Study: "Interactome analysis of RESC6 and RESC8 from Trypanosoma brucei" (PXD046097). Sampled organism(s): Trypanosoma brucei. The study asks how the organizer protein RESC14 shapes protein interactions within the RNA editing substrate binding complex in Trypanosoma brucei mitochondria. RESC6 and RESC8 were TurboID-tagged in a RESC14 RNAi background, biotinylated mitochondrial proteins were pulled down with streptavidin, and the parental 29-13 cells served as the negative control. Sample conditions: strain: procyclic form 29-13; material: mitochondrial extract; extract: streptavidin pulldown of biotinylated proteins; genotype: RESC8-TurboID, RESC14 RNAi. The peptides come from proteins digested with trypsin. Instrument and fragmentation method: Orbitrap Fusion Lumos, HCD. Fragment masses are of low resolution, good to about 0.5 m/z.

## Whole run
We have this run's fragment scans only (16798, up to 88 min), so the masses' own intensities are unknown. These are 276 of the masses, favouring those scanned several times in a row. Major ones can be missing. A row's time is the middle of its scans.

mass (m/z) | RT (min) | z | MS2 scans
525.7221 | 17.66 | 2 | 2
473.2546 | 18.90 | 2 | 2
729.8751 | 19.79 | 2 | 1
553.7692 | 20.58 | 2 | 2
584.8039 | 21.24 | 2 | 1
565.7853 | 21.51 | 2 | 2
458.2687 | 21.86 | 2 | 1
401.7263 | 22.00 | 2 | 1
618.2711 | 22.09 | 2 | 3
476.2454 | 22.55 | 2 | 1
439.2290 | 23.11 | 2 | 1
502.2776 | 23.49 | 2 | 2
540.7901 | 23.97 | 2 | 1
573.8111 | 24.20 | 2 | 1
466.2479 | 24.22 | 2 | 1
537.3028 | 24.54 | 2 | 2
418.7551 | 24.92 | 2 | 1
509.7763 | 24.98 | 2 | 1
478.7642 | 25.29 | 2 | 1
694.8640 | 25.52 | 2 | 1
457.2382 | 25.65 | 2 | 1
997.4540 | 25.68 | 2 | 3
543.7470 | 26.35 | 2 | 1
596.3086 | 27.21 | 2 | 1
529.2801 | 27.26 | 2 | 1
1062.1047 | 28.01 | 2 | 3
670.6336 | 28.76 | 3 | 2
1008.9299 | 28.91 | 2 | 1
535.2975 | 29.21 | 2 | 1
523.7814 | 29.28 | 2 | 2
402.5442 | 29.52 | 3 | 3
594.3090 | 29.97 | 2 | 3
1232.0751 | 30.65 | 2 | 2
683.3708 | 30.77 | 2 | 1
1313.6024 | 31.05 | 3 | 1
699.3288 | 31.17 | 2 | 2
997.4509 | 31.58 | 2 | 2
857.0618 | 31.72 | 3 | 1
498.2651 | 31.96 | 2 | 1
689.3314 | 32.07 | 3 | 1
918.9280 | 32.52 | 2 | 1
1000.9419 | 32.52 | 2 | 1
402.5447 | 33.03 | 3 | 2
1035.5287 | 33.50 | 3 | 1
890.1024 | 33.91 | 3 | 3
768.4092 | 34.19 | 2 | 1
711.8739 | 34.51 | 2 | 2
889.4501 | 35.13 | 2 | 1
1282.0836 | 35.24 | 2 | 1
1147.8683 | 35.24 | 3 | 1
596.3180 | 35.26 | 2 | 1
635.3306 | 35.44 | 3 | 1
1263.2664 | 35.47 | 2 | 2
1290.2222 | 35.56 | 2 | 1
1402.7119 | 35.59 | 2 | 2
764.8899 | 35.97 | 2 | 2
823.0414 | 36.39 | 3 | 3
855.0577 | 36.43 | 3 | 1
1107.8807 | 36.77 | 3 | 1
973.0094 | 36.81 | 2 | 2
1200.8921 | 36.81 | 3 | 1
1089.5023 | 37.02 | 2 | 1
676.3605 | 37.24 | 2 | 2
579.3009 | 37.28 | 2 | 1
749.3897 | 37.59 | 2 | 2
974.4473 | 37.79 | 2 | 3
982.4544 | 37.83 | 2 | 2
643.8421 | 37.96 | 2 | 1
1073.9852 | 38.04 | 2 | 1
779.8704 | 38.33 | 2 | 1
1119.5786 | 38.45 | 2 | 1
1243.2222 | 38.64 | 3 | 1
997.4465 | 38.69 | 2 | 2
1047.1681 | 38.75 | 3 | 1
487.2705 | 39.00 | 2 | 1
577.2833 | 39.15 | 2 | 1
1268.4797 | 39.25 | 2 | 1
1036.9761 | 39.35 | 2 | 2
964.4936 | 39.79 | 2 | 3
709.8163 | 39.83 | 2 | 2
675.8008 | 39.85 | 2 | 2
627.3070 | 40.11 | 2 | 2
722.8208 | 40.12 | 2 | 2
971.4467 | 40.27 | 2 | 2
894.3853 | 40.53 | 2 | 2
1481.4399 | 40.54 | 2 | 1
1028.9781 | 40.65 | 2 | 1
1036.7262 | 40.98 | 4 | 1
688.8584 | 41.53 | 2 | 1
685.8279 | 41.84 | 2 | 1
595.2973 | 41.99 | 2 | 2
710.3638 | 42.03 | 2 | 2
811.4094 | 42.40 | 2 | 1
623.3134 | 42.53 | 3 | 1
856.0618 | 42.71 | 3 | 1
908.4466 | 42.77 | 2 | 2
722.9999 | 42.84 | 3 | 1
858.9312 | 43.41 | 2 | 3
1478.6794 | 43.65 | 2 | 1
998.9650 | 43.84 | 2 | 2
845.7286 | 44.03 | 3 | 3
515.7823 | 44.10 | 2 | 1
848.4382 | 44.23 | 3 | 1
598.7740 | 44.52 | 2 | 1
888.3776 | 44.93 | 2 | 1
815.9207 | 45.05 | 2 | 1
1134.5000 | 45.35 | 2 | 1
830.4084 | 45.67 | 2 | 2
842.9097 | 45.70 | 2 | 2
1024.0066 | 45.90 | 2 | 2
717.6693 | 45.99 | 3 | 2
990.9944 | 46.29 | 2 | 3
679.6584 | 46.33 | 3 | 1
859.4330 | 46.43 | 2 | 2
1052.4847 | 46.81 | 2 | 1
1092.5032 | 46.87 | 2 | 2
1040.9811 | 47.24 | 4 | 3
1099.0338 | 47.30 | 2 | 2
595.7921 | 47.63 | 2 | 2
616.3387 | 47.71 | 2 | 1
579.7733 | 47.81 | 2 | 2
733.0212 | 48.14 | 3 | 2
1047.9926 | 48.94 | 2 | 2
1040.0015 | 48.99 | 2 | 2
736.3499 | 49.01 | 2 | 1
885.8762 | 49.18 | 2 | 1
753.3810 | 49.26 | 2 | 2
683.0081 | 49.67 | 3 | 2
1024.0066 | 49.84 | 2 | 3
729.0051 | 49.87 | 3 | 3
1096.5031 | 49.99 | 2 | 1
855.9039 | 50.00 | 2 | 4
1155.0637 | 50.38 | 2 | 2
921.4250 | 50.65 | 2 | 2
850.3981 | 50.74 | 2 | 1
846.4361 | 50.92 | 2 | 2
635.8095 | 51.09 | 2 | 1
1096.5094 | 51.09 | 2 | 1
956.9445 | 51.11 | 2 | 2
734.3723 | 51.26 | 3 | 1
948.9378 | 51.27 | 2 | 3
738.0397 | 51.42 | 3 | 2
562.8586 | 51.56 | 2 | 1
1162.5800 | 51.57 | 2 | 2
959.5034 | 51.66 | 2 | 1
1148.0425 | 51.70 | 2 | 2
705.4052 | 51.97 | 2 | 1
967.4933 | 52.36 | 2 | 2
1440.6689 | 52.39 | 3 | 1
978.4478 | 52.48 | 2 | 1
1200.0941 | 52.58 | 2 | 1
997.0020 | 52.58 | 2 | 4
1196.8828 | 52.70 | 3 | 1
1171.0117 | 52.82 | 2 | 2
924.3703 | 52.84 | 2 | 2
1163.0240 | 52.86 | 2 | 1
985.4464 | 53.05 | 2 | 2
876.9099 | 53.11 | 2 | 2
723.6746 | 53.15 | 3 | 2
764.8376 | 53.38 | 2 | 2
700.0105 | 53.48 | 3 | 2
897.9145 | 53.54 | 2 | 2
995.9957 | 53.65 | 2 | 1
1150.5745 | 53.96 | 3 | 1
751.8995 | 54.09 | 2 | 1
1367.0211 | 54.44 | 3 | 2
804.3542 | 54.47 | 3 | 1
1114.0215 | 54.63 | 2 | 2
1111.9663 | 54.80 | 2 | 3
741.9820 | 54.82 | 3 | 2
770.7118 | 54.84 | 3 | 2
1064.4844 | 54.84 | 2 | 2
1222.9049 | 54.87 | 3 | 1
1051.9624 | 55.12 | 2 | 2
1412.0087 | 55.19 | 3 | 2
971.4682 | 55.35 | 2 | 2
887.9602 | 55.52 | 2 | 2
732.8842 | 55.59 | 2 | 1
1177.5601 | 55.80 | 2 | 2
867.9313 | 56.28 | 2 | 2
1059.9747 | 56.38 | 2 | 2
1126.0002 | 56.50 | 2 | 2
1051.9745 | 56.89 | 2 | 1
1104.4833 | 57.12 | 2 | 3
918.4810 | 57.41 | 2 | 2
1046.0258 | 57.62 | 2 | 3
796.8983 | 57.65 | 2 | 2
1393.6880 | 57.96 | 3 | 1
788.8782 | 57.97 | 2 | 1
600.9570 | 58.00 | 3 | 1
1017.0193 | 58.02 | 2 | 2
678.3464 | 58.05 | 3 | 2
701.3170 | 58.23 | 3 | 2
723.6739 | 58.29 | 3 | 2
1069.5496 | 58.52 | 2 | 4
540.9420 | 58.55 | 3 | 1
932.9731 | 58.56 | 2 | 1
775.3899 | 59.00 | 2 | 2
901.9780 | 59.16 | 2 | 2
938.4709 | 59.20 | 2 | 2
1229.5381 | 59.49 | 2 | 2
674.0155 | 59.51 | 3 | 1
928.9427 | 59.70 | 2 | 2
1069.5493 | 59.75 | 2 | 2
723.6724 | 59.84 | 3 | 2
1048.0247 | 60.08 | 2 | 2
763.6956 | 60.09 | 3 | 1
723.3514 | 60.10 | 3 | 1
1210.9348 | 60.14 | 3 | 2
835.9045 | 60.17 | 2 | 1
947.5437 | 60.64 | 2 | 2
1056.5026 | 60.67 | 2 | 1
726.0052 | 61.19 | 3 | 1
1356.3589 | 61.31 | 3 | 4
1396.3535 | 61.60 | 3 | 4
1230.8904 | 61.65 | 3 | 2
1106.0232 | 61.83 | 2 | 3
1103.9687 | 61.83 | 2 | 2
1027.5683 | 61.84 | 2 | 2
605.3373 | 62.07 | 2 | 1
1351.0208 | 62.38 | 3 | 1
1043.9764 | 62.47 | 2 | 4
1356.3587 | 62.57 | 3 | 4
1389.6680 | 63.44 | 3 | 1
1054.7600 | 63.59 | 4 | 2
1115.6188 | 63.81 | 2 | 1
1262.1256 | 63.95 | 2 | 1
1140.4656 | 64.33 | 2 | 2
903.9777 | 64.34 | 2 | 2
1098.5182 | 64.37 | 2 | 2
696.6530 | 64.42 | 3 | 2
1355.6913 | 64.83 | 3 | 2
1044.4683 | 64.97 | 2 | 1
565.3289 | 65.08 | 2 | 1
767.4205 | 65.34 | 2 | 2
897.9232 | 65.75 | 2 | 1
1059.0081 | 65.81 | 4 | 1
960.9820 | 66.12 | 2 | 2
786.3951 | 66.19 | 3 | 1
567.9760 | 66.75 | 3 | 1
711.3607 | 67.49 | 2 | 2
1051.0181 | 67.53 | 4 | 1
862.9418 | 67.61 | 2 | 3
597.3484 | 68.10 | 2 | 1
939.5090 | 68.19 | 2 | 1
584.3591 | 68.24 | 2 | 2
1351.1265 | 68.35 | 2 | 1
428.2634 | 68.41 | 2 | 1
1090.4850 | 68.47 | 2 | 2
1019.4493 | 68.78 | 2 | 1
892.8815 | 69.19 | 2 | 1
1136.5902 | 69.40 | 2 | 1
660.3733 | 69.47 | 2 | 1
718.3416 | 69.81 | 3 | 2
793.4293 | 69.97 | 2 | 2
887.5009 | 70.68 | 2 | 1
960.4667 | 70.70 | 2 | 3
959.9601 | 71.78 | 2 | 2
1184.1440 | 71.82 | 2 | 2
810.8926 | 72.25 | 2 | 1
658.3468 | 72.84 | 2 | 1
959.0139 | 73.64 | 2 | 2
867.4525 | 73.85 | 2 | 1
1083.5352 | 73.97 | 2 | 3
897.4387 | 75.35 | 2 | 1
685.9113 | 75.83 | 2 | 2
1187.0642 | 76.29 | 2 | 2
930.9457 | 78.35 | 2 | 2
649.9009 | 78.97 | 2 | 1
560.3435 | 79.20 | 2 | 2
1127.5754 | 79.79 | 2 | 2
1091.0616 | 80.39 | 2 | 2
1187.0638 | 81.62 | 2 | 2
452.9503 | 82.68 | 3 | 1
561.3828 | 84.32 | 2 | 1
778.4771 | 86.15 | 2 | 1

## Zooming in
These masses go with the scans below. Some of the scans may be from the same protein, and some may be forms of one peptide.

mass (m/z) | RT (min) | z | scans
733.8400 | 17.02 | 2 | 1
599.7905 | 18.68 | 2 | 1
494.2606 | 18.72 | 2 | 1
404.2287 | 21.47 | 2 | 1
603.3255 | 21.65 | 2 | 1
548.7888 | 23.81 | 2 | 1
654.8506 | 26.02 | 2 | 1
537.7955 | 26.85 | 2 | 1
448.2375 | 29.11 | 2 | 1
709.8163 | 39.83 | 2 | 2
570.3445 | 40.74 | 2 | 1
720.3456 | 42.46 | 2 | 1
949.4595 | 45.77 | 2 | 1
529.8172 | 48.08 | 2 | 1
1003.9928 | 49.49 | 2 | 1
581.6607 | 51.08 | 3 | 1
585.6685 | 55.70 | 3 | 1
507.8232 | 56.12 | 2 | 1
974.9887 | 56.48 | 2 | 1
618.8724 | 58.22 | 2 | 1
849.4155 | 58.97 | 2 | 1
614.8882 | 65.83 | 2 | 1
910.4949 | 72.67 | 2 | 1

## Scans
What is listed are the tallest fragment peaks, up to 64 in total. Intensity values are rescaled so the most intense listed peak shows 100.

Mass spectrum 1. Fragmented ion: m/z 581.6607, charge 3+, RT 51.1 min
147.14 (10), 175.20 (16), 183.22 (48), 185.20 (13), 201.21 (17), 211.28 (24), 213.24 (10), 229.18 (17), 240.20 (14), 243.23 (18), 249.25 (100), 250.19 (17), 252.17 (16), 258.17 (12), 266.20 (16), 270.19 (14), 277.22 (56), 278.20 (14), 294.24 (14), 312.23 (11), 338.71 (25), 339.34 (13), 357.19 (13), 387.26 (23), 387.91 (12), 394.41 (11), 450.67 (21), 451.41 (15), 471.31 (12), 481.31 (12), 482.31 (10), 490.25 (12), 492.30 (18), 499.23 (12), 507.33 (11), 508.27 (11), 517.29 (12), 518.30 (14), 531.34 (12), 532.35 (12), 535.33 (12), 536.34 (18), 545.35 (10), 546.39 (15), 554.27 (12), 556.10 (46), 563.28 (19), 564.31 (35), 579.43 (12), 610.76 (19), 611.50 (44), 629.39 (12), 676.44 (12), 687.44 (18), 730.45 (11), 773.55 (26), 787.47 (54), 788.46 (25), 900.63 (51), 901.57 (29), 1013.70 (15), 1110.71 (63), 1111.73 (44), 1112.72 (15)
Plausible peptides:
#1 YLVEQPILGTHFVAR, confident
From: REH2 DRSM domain-containing protein (Tb03.26J7.370, Q580M1)
Annotation:
175.20: y1
229.18: y2-NH3
249.25: a2
277.22: b2
394.41: y7^2+
492.30: y4
507.33: y9^2+ or b9^2+
556.10: y10^2+
629.39: y5
730.45: y6 or b6
787.47: y7
788.46: y7 isotope
900.63: y8
901.57: y8 isotope
1013.70: y9 or b9
1110.71: y10
1111.73: y10 isotope

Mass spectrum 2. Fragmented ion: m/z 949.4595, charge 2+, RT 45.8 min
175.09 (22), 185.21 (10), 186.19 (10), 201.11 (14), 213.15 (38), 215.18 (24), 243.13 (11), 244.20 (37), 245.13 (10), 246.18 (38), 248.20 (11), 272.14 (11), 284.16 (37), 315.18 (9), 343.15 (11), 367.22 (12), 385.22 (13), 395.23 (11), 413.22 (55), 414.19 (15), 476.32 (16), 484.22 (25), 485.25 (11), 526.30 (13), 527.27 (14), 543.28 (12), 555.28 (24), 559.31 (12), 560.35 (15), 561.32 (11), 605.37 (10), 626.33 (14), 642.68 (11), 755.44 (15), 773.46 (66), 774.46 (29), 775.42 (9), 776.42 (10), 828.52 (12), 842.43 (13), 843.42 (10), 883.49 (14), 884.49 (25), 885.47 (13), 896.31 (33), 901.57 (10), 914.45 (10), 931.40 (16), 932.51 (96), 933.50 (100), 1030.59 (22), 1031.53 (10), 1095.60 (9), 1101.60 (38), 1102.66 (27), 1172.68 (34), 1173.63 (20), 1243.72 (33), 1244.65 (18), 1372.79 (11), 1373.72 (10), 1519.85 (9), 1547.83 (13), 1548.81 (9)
Plausible peptides:
#1 EIPDAEAAAEQPAEDLTK, confident
From: Paraflagellar rod protein (Tb03.5L5.480, Q580U4)
Annotation:
215.18: a2
243.13: b2
248.20: y2
476.32: y4
526.30: b5
605.37: y5
755.44: y7-H2O
773.46: y7
774.46: y7 isotope
828.52: y16^2+
883.49: y8-H2O
884.49: y8-NH3
885.47: y8-NH3 isotope
901.57: y8
1030.59: y9
1031.53: y9 isotope
1101.60: y10
1102.66: y10 isotope
1172.68: y11
1173.63: y11 isotope
1243.72: y12
1244.65: y12 isotope
1372.79: y13
1373.72: y13 isotope

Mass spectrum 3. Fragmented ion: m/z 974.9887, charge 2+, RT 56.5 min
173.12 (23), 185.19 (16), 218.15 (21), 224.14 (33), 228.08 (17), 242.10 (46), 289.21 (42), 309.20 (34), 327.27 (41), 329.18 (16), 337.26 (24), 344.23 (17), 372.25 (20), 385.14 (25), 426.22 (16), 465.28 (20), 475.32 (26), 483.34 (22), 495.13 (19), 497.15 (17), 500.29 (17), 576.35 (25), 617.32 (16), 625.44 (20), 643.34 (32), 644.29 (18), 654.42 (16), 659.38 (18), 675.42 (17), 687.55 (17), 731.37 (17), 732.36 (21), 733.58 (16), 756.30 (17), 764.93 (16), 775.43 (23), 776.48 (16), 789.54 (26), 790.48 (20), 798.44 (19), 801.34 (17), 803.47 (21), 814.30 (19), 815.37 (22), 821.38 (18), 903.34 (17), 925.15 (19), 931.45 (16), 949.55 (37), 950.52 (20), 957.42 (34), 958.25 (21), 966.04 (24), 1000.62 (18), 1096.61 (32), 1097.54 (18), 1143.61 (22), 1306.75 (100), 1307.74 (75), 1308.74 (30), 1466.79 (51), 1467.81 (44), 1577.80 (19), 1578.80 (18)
Plausible peptides:
#1 GPSIQC[+57.0215]PLFC[+57.0215]NVTSVAAK, confident
From: Nucleoside diphosphate kinase (Tb11.02.1260, Q386D5)
Annotation:
218.15: y2
224.14: b3-H2O
242.10: b3
289.21: y3
327.27: a4
337.26: b4-H2O
465.28: b5-H2O
475.32: y5
483.34: b5
576.35: y6
625.44: b6-H2O
643.34: b6
675.42: y7
789.54: y8
949.55: y9
950.52: y9 isotope
966.04: parent-H2O^2+
1000.62: b9
1096.61: y10
1097.54: y10 isotope
1143.61: b10-NH3
1306.75: y12
1307.74: y12 isotope
1466.79: y13
1467.81: y13 isotope
1577.80: y14-NH3
1578.80: y14-NH3 isotope

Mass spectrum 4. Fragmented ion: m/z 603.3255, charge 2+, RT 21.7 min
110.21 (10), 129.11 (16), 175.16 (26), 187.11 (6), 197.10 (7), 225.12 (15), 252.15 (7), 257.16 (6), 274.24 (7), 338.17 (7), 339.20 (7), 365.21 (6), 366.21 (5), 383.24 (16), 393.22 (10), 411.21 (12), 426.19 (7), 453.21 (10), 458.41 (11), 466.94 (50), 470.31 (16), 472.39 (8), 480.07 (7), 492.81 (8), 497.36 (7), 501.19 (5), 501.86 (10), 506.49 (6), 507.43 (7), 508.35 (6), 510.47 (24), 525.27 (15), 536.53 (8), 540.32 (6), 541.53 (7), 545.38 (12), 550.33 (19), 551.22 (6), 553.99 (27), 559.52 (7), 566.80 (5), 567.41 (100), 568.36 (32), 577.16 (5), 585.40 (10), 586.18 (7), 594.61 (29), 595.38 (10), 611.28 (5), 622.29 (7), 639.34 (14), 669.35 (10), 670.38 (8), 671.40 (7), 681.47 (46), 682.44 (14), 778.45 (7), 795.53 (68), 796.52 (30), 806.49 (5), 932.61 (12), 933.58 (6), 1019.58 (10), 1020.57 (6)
Plausible peptides:
#1 VSSHNNPPVVR, confident
From: Paraflagellar rod protein (Tb03.5L5.480, Q580U4)
Annotation:
110.21: imm H
175.16: y1
187.11: b2
383.24: a4
393.22: b4-H2O
411.21: b4
466.94: y8^2+ or b9^2+
470.31: y4
497.36: a5
510.47: y9^2+
525.27: b5
550.33: y5-NH3
551.22: y5-NH3 isotope
553.99: y10^2+
567.41: y5
568.36: y5 isotope
594.61: parent-H2O^2+
622.29: b6-NH3
639.34: b6
681.47: y6
682.44: y6 isotope
778.45: y7-NH3
795.53: y7
796.52: y7 isotope
932.61: y8
933.58: y8 isotope
1019.58: y9
1020.57: y9 isotope

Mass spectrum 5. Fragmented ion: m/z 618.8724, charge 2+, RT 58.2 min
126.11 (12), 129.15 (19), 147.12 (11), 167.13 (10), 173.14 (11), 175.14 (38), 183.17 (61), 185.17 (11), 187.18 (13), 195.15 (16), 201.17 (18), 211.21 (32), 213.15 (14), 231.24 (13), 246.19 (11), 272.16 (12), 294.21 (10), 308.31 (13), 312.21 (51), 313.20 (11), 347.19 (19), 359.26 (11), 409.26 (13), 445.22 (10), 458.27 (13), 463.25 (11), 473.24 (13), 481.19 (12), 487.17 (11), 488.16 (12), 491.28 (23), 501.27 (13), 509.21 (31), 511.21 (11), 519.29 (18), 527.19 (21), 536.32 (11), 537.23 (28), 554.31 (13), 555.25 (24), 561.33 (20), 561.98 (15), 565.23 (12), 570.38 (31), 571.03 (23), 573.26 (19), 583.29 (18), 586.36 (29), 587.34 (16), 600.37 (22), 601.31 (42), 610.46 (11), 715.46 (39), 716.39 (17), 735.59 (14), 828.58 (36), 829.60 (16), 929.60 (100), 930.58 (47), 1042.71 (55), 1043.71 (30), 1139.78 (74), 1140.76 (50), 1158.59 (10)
Plausible peptides:
#1 PPLTLEQVLAR, confident
From: Uncharacterized protein (Tb10.61.2890, Q388K0)
Annotation:
167.13: a2
175.14: y1
195.15: b2
246.19: y2
308.31: b3
359.26: y3
409.26: b4
458.27: y4
570.38: y10^2+
586.36: y5
715.46: y6
716.39: y6 isotope
828.58: y7
829.60: y7 isotope
929.60: y8
930.58: y8 isotope
1042.71: y9
1043.71: y9 isotope
1139.78: y10
1140.76: y10 isotope

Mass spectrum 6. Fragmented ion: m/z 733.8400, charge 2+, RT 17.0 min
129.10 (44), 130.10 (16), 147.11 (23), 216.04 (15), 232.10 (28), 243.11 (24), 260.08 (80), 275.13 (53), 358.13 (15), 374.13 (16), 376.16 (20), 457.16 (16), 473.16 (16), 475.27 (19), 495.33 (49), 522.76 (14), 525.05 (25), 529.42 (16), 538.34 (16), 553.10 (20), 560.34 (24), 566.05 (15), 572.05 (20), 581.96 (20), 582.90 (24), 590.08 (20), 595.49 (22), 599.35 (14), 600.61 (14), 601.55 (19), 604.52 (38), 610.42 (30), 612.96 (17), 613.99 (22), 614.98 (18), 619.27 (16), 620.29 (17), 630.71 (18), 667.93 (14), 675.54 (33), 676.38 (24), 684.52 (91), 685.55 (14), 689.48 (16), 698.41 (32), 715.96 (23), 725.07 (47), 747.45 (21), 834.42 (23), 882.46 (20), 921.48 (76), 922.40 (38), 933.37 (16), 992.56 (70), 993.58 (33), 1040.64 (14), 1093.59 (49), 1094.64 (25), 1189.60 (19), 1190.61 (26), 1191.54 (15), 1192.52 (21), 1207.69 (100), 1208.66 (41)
Plausible peptides:
#1 VC[+57.0215]NTASSHDGYKK, confident
From: Paraflagellar rod protein (Tb03.5L5.480, Q580U4)
Annotation:
129.10: y1-H2O
147.11: y1
232.10: a2
260.08: b2
275.13: y2
374.13: b3
457.16: b4-H2O
475.27: b4
495.33: y4
604.52: y11^2+
610.42: y5
684.52: y12^2+
725.07: parent-H2O^2+
747.45: y6
834.42: y7
921.48: y8
922.40: y8 isotope
992.56: y9
993.58: y9 isotope
1093.59: y10
1094.64: y10 isotope
1189.60: y11-H2O
1190.61: y11-NH3
1191.54: y11-NH3 isotope
1192.52: b11
1207.69: y11
1208.66: y11 isotope

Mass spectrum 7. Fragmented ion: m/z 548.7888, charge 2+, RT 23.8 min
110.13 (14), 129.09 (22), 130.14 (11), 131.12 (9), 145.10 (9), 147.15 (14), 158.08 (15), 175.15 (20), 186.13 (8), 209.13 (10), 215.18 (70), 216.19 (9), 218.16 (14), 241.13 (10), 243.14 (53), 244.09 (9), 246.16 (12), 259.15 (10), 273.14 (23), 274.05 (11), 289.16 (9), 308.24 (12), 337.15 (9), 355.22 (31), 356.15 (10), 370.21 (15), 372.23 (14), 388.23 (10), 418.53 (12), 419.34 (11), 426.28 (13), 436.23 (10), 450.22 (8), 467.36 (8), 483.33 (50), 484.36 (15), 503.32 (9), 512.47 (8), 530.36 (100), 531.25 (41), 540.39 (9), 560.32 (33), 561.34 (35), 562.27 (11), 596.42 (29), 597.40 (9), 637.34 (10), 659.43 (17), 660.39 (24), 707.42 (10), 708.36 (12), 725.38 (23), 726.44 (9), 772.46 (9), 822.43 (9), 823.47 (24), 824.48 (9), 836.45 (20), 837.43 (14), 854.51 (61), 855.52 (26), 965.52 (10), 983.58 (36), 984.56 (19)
Plausible peptides:
#1 IEEELGAHAK, confident
From: phosphopyruvate hydratase (Tb10.70.4740, Q38BV6)
Annotation:
110.13: imm H
147.15: y1
215.18: a2
218.16: y2
243.14: b2
355.22: y3
356.15: y3 isotope
372.23: b3
426.28: y4
483.33: y5
484.36: y5 isotope
596.42: y6
597.40: y6 isotope
707.42: y7-H2O
725.38: y7
726.44: y7 isotope
836.45: y8-H2O
854.51: y8
855.52: y8 isotope
965.52: y9-H2O
983.58: y9
984.56: y9 isotope

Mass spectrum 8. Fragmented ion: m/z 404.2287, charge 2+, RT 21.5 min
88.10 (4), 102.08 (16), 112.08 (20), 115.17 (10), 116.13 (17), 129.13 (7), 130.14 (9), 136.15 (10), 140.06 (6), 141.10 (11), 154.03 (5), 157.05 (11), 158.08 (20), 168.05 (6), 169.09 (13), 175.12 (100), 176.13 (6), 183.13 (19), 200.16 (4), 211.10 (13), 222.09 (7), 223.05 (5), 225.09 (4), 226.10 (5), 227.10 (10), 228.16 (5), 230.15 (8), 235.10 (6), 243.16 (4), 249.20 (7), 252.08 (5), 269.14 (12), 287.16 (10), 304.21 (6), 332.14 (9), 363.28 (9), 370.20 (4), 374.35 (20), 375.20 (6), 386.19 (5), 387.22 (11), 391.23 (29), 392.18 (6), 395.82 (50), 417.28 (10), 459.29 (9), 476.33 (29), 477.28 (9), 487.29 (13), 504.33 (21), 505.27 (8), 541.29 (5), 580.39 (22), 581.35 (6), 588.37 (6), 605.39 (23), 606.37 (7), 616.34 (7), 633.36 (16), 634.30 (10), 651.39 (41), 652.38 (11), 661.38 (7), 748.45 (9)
Plausible peptides: no reliable match

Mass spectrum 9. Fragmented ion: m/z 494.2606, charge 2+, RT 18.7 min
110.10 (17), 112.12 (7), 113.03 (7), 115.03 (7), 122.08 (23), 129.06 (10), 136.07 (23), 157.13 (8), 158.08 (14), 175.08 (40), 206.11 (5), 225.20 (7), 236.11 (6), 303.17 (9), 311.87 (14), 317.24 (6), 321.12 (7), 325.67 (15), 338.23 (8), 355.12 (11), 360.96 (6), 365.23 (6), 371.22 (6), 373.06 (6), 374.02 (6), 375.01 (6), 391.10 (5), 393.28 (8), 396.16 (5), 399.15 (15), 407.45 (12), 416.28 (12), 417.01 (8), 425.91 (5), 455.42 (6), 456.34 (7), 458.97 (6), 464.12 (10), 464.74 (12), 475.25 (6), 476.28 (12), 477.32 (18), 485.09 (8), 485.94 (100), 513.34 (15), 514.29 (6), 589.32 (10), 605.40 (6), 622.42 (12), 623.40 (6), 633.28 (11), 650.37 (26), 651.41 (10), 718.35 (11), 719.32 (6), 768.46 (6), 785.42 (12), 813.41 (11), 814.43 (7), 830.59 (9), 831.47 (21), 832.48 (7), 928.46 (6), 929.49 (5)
Plausible peptides:
#1 RLENHYR, confident
From: Pyruvate, phosphate dikinase (Tb11.02.4150, Q385E1)
Annotation:
110.10: imm H
129.06: a1
136.07: imm Y
157.13: y1-H2O
158.08: y1-NH3
175.08: y1
321.12: y2-NH3
325.67: b5^2+
338.23: y2
371.22: a3
399.15: b3
407.45: b6^2+ or y6-H2O^2+
416.28: y6^2+
475.25: y3
513.34: b4
514.29: b4 isotope
589.32: y4
633.28: b5-NH3
650.37: b5
651.41: b5 isotope
718.35: y5
719.32: y5 isotope
785.42: a6
813.41: b6
831.47: y6
832.48: y6 isotope

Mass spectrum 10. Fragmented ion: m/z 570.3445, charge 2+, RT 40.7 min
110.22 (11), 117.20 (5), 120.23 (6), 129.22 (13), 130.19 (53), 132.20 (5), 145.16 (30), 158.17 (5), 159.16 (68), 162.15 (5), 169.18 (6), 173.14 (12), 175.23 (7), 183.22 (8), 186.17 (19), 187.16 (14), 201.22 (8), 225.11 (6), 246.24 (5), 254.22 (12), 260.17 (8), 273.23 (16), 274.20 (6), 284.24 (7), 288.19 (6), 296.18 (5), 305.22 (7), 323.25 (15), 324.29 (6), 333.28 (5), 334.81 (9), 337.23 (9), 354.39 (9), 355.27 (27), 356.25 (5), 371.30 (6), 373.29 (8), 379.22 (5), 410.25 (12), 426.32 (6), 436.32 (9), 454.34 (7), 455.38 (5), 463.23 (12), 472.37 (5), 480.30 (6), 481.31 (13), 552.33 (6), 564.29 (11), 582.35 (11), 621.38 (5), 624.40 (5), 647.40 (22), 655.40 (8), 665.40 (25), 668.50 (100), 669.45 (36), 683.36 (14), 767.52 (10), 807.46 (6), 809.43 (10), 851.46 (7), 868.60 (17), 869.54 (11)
Plausible peptides:
#1 ATVTVPVTPVR, confident
From: REH2 DRSM domain-containing protein (Tb03.26J7.370, Q580M1)
Annotation:
145.16: a2
158.17: y1-NH3
173.14: b2
175.23: y1
254.22: b3-H2O
274.20: y2
334.81: y6^2+
355.27: b4-H2O
371.30: y3
373.29: b4
668.50: y6
669.45: y6 isotope
767.52: y7
868.60: y8
869.54: y8 isotope

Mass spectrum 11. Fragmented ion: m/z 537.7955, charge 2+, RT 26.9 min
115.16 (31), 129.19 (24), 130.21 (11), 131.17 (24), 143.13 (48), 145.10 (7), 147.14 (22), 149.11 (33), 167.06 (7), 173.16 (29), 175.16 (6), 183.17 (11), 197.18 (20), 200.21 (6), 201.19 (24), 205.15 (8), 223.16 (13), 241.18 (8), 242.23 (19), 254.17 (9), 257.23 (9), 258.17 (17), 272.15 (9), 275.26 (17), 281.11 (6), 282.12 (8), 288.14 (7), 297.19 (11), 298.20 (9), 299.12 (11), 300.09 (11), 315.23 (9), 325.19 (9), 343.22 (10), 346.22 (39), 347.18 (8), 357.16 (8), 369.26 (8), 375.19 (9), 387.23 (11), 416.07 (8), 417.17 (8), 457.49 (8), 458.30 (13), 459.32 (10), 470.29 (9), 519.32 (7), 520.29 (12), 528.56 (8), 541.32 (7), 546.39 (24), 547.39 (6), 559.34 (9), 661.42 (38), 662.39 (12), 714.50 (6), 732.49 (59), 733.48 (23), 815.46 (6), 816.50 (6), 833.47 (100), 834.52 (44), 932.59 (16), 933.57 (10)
Plausible peptides:
#1 AAVTADSIAQK, confident
From: Pyruvate, phosphate dikinase (Tb11.02.4150, Q385E1)
Annotation:
115.16: a2
129.19: y1-H2O
143.13: b2
147.14: y1
242.23: b3
257.23: y2-H2O
258.17: y2-NH3
275.26: y2
315.23: a4
325.19: b4-H2O
343.22: b4
346.22: y3
459.32: y4
546.39: y5
547.39: y5 isotope
661.42: y6
662.39: y6 isotope
714.50: y7-H2O
732.49: y7
733.48: y7 isotope
815.46: y8-H2O
833.47: y8
834.52: y8 isotope
932.59: y9
933.57: y9 isotope

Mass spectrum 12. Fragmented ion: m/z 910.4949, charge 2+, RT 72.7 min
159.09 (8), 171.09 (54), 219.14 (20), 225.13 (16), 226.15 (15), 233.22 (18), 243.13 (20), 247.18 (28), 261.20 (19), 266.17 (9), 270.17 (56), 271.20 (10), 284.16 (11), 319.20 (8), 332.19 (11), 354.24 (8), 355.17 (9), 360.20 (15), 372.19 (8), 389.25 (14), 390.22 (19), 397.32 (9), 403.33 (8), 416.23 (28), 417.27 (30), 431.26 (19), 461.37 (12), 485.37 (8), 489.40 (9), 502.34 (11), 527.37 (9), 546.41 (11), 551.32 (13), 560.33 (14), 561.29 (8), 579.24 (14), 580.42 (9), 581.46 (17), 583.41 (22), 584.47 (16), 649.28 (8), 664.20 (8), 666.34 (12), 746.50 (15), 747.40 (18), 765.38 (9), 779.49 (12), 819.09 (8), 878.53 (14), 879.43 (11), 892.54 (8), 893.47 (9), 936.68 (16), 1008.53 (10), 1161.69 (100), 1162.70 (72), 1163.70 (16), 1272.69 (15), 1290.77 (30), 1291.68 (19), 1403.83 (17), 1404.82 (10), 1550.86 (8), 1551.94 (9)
Plausible peptides: unassigned

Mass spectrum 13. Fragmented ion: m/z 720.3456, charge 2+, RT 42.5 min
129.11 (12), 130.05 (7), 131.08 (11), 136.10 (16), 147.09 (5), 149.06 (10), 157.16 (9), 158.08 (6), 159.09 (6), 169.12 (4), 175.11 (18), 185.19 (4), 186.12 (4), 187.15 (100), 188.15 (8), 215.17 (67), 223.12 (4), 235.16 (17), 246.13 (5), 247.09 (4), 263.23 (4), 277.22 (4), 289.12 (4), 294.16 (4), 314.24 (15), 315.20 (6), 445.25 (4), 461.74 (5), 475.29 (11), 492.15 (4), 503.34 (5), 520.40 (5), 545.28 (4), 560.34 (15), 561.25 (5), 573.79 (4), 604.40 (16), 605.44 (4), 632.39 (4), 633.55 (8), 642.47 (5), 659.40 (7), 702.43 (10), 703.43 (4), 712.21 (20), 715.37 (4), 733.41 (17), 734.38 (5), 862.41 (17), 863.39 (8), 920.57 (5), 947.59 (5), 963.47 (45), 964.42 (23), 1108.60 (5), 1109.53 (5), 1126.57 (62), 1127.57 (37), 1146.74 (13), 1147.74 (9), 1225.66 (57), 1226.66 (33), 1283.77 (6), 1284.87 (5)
Plausible peptides:
#1 TIVYTEEEWNR, confident
From: Paraflagellar rod protein (Tb03.5L5.480, Q580U4)
Annotation:
136.10: imm Y
157.16: y1-H2O
159.09: imm W
175.11: y1
187.15: a2
215.17: b2
289.12: y2
314.24: b3
475.29: y3
560.34: b5-H2O
561.25: b5-H2O isotope
604.40: y4
605.44: y4 isotope
712.21: parent-NH3^2+
715.37: y5-H2O
733.41: y5
734.38: y5 isotope
862.41: y6
863.39: y6 isotope
947.59: b8-H2O
963.47: y7
964.42: y7 isotope
1108.60: y8-H2O
1126.57: y8
1127.57: y8 isotope
1225.66: y9
1226.66: y9 isotope

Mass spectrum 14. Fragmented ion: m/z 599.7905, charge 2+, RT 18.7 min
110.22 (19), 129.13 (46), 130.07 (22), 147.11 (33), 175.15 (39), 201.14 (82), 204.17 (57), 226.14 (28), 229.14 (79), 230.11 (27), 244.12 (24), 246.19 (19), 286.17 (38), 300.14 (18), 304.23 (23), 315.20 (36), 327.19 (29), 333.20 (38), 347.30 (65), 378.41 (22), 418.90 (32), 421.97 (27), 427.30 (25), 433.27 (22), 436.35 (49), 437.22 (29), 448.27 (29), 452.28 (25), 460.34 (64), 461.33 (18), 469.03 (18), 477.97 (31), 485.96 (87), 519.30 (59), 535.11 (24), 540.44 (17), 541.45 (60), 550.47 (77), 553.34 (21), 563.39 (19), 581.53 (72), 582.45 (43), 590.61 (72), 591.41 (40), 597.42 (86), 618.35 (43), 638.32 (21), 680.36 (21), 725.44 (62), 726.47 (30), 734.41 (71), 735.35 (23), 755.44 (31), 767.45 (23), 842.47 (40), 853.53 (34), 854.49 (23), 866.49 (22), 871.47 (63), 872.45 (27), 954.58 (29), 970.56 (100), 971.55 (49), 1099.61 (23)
Plausible peptides:
#1 VEGASHVADEGK, confident
From: REH2 DRSM domain-containing protein (Tb03.26J7.370, Q580M1)
Annotation:
110.22: imm H
129.13: y1-H2O
147.11: y1
201.14: a2
204.17: y2
229.14: b2
286.17: b3
333.20: y3
378.41: y7^2+
421.97: y8^2+
448.27: y4
485.96: y10^2+
519.30: y5
550.47: y11^2+
553.34: a6
563.39: b6-H2O
590.61: parent-H2O^2+
618.35: y6
680.36: b7
755.44: y7
842.47: y8
866.49: b9
970.56: y10
971.55: y10 isotope
1099.61: y11

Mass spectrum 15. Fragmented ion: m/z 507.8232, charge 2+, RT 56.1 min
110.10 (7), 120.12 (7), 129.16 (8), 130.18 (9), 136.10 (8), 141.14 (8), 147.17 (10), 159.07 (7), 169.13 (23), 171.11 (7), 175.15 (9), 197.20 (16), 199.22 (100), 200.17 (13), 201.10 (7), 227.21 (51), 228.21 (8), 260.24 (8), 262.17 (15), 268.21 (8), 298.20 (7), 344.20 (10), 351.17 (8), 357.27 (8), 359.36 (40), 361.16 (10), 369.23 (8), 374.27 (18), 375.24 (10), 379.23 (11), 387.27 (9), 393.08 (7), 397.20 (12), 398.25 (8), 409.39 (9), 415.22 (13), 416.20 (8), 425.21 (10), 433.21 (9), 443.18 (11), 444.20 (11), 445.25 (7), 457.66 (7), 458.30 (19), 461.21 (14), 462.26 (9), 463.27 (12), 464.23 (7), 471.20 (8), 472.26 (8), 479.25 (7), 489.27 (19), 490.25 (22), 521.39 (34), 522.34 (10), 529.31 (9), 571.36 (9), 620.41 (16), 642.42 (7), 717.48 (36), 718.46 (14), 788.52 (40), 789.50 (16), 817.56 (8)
Plausible peptides:
#1 IIAPVFNLK, confident
From: Large ribosomal subunit protein uL4m (Tb11.02.3810, Q385G8)
Annotation:
120.12: imm F
129.16: y1-H2O
147.17: y1
199.22: a2
227.21: b2
260.24: y2
298.20: b3
357.27: y3-NH3
359.36: y6^2+
374.27: y3
521.39: y4
522.34: y4 isotope
620.41: y5
717.48: y6
718.46: y6 isotope
788.52: y7
789.50: y7 isotope

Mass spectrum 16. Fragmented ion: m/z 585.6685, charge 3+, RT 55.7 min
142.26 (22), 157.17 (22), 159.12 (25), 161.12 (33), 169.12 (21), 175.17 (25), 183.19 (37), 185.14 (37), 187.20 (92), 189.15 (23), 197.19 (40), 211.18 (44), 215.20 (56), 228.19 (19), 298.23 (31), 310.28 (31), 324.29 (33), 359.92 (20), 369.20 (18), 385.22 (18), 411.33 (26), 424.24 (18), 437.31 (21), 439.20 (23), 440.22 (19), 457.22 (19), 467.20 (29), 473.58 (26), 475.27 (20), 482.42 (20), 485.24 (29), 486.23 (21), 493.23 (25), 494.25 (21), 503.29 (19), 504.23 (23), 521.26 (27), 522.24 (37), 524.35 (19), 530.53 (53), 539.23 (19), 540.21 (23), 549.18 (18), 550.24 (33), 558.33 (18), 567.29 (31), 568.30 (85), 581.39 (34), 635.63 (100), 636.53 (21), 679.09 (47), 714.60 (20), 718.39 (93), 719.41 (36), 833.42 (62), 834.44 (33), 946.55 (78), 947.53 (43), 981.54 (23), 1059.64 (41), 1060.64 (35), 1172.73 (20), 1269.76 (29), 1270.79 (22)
Plausible peptides:
#1 LTLASPLLLDHGSVYR, confident
From: REH2 DRSM domain-containing protein (Tb03.26J7.370, Q580M1)
Annotation:
157.17: y1-H2O
175.17: y1
187.20: a2
197.19: b2-H2O
215.20: b2
310.28: b3-H2O
359.92: y6^2+
424.24: y11^3+
437.31: y3
524.35: y4
530.53: y9^2+
581.39: y5
635.63: y11^2+
679.09: y12^2+
714.60: y13^2+
718.39: y6
719.41: y6 isotope
833.42: y7
834.44: y7 isotope
946.55: y8
947.53: y8 isotope
1059.64: y9
1060.64: y9 isotope
1172.73: y10
1269.76: y11
1270.79: y11 isotope

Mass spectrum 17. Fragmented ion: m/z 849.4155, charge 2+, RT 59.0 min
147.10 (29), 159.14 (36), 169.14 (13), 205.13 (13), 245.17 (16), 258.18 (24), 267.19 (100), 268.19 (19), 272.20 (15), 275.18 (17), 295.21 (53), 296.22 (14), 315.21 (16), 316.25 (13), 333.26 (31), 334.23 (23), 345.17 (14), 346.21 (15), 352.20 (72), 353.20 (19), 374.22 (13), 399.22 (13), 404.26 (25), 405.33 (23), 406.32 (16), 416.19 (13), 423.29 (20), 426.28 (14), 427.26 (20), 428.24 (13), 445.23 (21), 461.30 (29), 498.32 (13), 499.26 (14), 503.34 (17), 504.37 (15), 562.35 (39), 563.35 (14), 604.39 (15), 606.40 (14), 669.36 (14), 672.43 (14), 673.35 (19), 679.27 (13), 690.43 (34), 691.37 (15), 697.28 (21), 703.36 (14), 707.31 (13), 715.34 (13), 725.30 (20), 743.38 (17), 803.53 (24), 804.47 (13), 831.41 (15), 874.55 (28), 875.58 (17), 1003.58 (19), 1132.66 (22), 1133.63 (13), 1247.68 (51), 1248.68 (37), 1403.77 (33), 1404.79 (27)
Plausible peptides:
#1 FFGVDEEAIQTWQK, confident
From: 4-hydroxybenzoate polyprenyltransferase, mitochondrial (Tb11.01.1130, Q383Z3)
Annotation:
147.10: y1
159.14: imm W
258.18: y2-NH3
267.19: a2
275.18: y2
295.21: b2
352.20: b3
353.20: b3 isotope
423.29: a4
461.30: y3
562.35: y4
563.35: y4 isotope
672.43: y5-H2O
673.35: y5-NH3
690.43: y5
691.37: y5 isotope
803.53: y6
804.47: y6 isotope
874.55: y7
875.58: y7 isotope
1003.58: y8
1132.66: y9
1133.63: y9 isotope
1247.68: y10
1248.68: y10 isotope
1403.77: y12
1404.79: y12 isotope

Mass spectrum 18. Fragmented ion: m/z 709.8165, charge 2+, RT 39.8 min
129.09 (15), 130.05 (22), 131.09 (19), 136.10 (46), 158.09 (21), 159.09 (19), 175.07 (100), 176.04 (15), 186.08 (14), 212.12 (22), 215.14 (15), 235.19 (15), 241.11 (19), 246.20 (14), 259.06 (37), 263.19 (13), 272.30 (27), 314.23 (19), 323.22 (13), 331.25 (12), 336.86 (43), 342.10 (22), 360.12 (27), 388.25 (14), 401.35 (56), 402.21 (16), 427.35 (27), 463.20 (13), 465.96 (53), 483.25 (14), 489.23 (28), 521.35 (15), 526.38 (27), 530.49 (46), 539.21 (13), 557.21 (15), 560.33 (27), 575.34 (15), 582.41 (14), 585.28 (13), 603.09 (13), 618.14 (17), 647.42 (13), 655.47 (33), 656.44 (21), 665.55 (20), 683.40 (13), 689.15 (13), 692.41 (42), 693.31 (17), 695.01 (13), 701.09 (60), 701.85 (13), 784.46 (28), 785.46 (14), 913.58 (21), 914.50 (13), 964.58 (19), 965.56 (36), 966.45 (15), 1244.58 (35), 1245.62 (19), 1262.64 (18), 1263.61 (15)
Plausible peptides: no reliable match

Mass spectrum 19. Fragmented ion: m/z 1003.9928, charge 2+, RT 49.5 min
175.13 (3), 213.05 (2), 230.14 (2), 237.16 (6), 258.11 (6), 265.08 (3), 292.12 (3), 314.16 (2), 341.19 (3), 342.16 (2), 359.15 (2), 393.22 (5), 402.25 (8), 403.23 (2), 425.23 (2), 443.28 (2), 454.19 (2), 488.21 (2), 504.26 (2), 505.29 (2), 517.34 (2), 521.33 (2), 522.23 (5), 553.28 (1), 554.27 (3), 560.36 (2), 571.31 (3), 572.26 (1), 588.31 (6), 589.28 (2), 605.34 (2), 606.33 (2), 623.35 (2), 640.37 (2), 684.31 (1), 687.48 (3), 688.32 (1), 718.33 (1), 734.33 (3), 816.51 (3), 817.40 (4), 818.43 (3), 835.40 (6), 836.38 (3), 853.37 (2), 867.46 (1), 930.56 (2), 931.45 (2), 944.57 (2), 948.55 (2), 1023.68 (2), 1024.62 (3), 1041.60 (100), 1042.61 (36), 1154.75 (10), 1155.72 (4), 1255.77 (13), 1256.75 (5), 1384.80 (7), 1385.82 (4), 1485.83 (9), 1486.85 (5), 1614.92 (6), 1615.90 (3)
Plausible peptides:
#1 TYQETETIPQEVADQVR, confident
From: Pyruvate, phosphate dikinase (Tb11.02.4150, Q385E1)
Annotation:
175.13: y1
237.16: a2
265.08: b2
393.22: b3
402.25: y3
403.23: y3 isotope
517.34: y4
522.23: b4
571.31: y5-NH3
588.31: y5
589.28: y5 isotope
605.34: b5-H2O
623.35: b5
687.48: y6
688.32: y6 isotope
734.33: b6-H2O
816.51: y7
835.40: b7-H2O
948.55: b8-H2O
1023.68: y9-H2O
1024.62: y9-NH3
1041.60: y9
1042.61: y9 isotope
1154.75: y10
1155.72: y10 isotope
1255.77: y11
1256.75: y11 isotope
1384.80: y12
1385.82: y12 isotope
1485.83: y13
1486.85: y13 isotope
1614.92: y14
1615.90: y14 isotope

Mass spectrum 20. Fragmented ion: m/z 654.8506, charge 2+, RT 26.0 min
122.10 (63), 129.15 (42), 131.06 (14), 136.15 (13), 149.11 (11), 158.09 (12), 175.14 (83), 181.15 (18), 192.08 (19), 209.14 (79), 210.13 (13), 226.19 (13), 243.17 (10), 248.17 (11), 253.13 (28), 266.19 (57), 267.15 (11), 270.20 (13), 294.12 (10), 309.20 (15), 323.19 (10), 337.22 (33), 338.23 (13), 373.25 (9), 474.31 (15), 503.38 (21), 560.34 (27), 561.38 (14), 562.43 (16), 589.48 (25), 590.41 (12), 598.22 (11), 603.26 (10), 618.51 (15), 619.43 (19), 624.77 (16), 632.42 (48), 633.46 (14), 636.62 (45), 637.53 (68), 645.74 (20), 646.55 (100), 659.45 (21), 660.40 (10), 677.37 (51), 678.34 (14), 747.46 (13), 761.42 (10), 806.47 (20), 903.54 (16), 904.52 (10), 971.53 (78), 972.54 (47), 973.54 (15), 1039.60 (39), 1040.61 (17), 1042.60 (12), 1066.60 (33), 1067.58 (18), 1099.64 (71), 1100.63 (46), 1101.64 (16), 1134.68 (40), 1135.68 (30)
Plausible peptides:
#1 IRYEDEISKR, confident
Annotation:
136.15: imm Y
158.09: y1-NH3
175.14: y1
253.13: b2-NH3
270.20: b2
373.25: y3-NH3
503.38: y4
562.43: b4
632.42: y5
633.46: y5 isotope
645.74: parent-H2O^2+
659.45: b5-H2O
660.40: b5-H2O isotope
677.37: b5
678.34: b5 isotope
747.46: y6
806.47: b6
1039.60: y8
1040.61: y8 isotope
1134.68: b9
1135.68: b9 isotope

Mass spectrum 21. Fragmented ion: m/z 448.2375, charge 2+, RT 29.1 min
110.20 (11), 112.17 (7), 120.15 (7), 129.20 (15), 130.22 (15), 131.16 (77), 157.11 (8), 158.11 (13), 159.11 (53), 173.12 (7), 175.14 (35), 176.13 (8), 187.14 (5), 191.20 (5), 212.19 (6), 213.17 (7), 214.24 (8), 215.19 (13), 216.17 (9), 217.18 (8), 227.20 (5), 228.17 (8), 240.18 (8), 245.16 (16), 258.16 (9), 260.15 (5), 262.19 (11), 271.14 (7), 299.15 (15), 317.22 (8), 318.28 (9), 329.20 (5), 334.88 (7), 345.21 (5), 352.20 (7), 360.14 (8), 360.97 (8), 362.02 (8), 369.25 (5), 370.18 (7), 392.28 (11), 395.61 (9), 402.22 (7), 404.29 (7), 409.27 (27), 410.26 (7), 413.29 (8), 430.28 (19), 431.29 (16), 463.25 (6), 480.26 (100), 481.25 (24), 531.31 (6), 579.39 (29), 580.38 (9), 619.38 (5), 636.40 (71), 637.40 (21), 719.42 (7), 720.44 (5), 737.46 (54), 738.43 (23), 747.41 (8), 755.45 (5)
Plausible peptides:
#1 SATGVAFSR, confident
From: Pyruvate, phosphate dikinase (Tb11.02.4150, Q385E1)
Annotation:
120.15: imm F
131.16: a2
157.11: y1-H2O
158.11: y1-NH3
159.11: b2
175.14: y1
245.16: y2-NH3
260.15: b3
262.19: y2
299.15: b4-H2O
317.22: b4
369.25: y7^2+
392.28: y3-NH3
409.27: y3
410.26: y3 isotope
463.25: y4-NH3
480.26: y4
481.25: y4 isotope
579.39: y5
580.38: y5 isotope
619.38: y6-NH3
636.40: y6
637.40: y6 isotope
719.42: y7-H2O
737.46: y7
738.43: y7 isotope

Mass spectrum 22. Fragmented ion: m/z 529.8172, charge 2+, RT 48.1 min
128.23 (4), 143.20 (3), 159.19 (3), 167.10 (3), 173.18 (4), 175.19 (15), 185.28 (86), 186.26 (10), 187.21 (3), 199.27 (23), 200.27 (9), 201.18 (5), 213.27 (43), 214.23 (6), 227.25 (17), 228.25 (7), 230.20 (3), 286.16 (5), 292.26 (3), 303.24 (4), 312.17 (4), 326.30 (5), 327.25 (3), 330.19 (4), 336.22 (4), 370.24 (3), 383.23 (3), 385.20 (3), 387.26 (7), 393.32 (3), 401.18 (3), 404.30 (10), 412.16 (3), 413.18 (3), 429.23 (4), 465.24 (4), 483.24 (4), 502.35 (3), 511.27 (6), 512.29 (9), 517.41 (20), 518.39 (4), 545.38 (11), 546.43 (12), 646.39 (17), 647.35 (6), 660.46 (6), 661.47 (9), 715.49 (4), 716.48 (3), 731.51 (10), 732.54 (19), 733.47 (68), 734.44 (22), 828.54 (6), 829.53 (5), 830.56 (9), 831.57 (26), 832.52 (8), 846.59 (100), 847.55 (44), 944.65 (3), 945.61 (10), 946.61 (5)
Plausible peptides:
#1 LVLSELTQR, confident
From: Paraflagellar rod protein (Tb03.5L5.480, Q580U4)
Annotation:
175.19: y1
185.28: a2
213.27: b2
286.16: y2-NH3
303.24: y2
326.30: b3
387.26: y3-NH3
404.30: y3
517.41: y4
518.39: y4 isotope
646.39: y5
647.35: y5 isotope
715.49: y6-H2O
733.47: y6
734.44: y6 isotope
828.54: y7-H2O
846.59: y7
847.55: y7 isotope
945.61: y8
946.61: y8 isotope

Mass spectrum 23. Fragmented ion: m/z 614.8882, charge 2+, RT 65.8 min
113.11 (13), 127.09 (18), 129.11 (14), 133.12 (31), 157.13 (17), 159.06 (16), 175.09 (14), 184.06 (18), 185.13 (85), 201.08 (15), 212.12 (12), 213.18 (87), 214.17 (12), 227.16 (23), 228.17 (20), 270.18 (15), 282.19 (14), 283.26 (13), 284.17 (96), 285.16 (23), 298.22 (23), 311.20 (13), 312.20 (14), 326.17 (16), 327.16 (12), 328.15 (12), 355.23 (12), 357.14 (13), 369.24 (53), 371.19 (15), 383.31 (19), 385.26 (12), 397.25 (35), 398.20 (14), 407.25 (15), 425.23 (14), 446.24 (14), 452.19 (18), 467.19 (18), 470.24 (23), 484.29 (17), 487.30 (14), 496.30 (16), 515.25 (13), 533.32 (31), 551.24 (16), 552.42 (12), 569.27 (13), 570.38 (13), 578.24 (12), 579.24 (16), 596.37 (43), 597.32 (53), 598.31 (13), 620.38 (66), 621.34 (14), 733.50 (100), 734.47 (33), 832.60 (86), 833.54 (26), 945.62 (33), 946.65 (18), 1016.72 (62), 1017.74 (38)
Plausible peptides:
#1 VLALVLSSLTGR, confident
From: REH2 DRSM domain-containing protein (Tb03.26J7.370, Q580M1)
Annotation:
157.13: y1-H2O
175.09: y1
185.13: a2
213.18: b2
284.17: b3
397.25: b4
446.24: y4
496.30: b5
533.32: y5
620.38: y6
621.34: y6 isotope
733.50: y7
734.47: y7 isotope
832.60: y8
833.54: y8 isotope
945.62: y9
946.65: y9 isotope
1016.72: y10
1017.74: y10 isotope

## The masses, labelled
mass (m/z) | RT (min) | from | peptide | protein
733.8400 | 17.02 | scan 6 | VC[+57.0215]NTASSHDGYKK | Tb03.5L5.480
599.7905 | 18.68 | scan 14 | VEGASHVADEGK | Tb03.26J7.370
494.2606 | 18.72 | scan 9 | RLENHYR | Pyruvate, phosphate dikinase (Q385E1)
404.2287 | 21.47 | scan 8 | unlabelled | -
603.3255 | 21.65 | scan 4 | VSSHNNPPVVR | Tb03.5L5.480
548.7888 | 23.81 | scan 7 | IEEELGAHAK | phosphopyruvate hydratase (Q38BV6)
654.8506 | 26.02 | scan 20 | IRYEDEISKR | -
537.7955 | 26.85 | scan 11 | AAVTADSIAQK | Pyruvate, phosphate dikinase (Q385E1)
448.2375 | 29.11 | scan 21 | SATGVAFSR | Pyruvate, phosphate dikinase (Q385E1)
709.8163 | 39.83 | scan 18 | unlabelled | -
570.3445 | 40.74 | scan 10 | ATVTVPVTPVR | Tb03.26J7.370
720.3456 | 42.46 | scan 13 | TIVYTEEEWNR | Tb03.5L5.480
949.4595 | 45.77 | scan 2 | EIPDAEAAAEQPAEDLTK | Tb03.5L5.480
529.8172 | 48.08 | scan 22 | LVLSELTQR | Tb03.5L5.480
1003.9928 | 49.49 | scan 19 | TYQETETIPQEVADQVR | Pyruvate, phosphate dikinase (Q385E1)
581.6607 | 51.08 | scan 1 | YLVEQPILGTHFVAR | Tb03.26J7.370
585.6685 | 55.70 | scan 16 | LTLASPLLLDHGSVYR | Tb03.26J7.370
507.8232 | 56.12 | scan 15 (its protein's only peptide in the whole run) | IIAPVFNLK | Large ribosomal subunit protein uL4m (Q385G8) (rests on one peptide)
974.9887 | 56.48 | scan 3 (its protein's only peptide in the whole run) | GPSIQC[+57.0215]PLFC[+57.0215]NVTSVAAK | Nucleoside diphosphate kinase (Q386D5) (rests on one peptide)
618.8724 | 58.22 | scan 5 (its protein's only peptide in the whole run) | PPLTLEQVLAR | Uncharacterized protein (Q388K0) (rests on one peptide)
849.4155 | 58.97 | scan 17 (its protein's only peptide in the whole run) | FFGVDEEAIQTWQK | 4-hydroxybenzoate polyprenyltransferase, mitochondrial (Q383Z3) (rests on one peptide)
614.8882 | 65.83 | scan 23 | VLALVLSSLTGR | Tb03.26J7.370
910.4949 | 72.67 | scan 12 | unlabelled | -

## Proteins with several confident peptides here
- Scans 1, 10, 14, 16 and 23: 5 peptides of REH2 DRSM domain-containing protein (Tb03.26J7.370, Q580M1). These scans cover residues 313-328, 551-561, 1173-1187, 1343-1354 and 1505-1516 of its 1809 residues.
- Scans 2, 4, 6, 13 and 22: 5 peptides of Paraflagellar rod protein (Tb03.5L5.480, Q580U4). These scans cover residues 32-44, 277-287, 575-585, 1010-1018 and 1555-1572 of its 2128 residues.
- Scans 9, 11, 19 and 21: 4 peptides of Pyruvate, phosphate dikinase (Tb11.02.4150, Q385E1). These scans cover residues 55-71, 256-264, 339-345 and 774-784 of its 913 residues.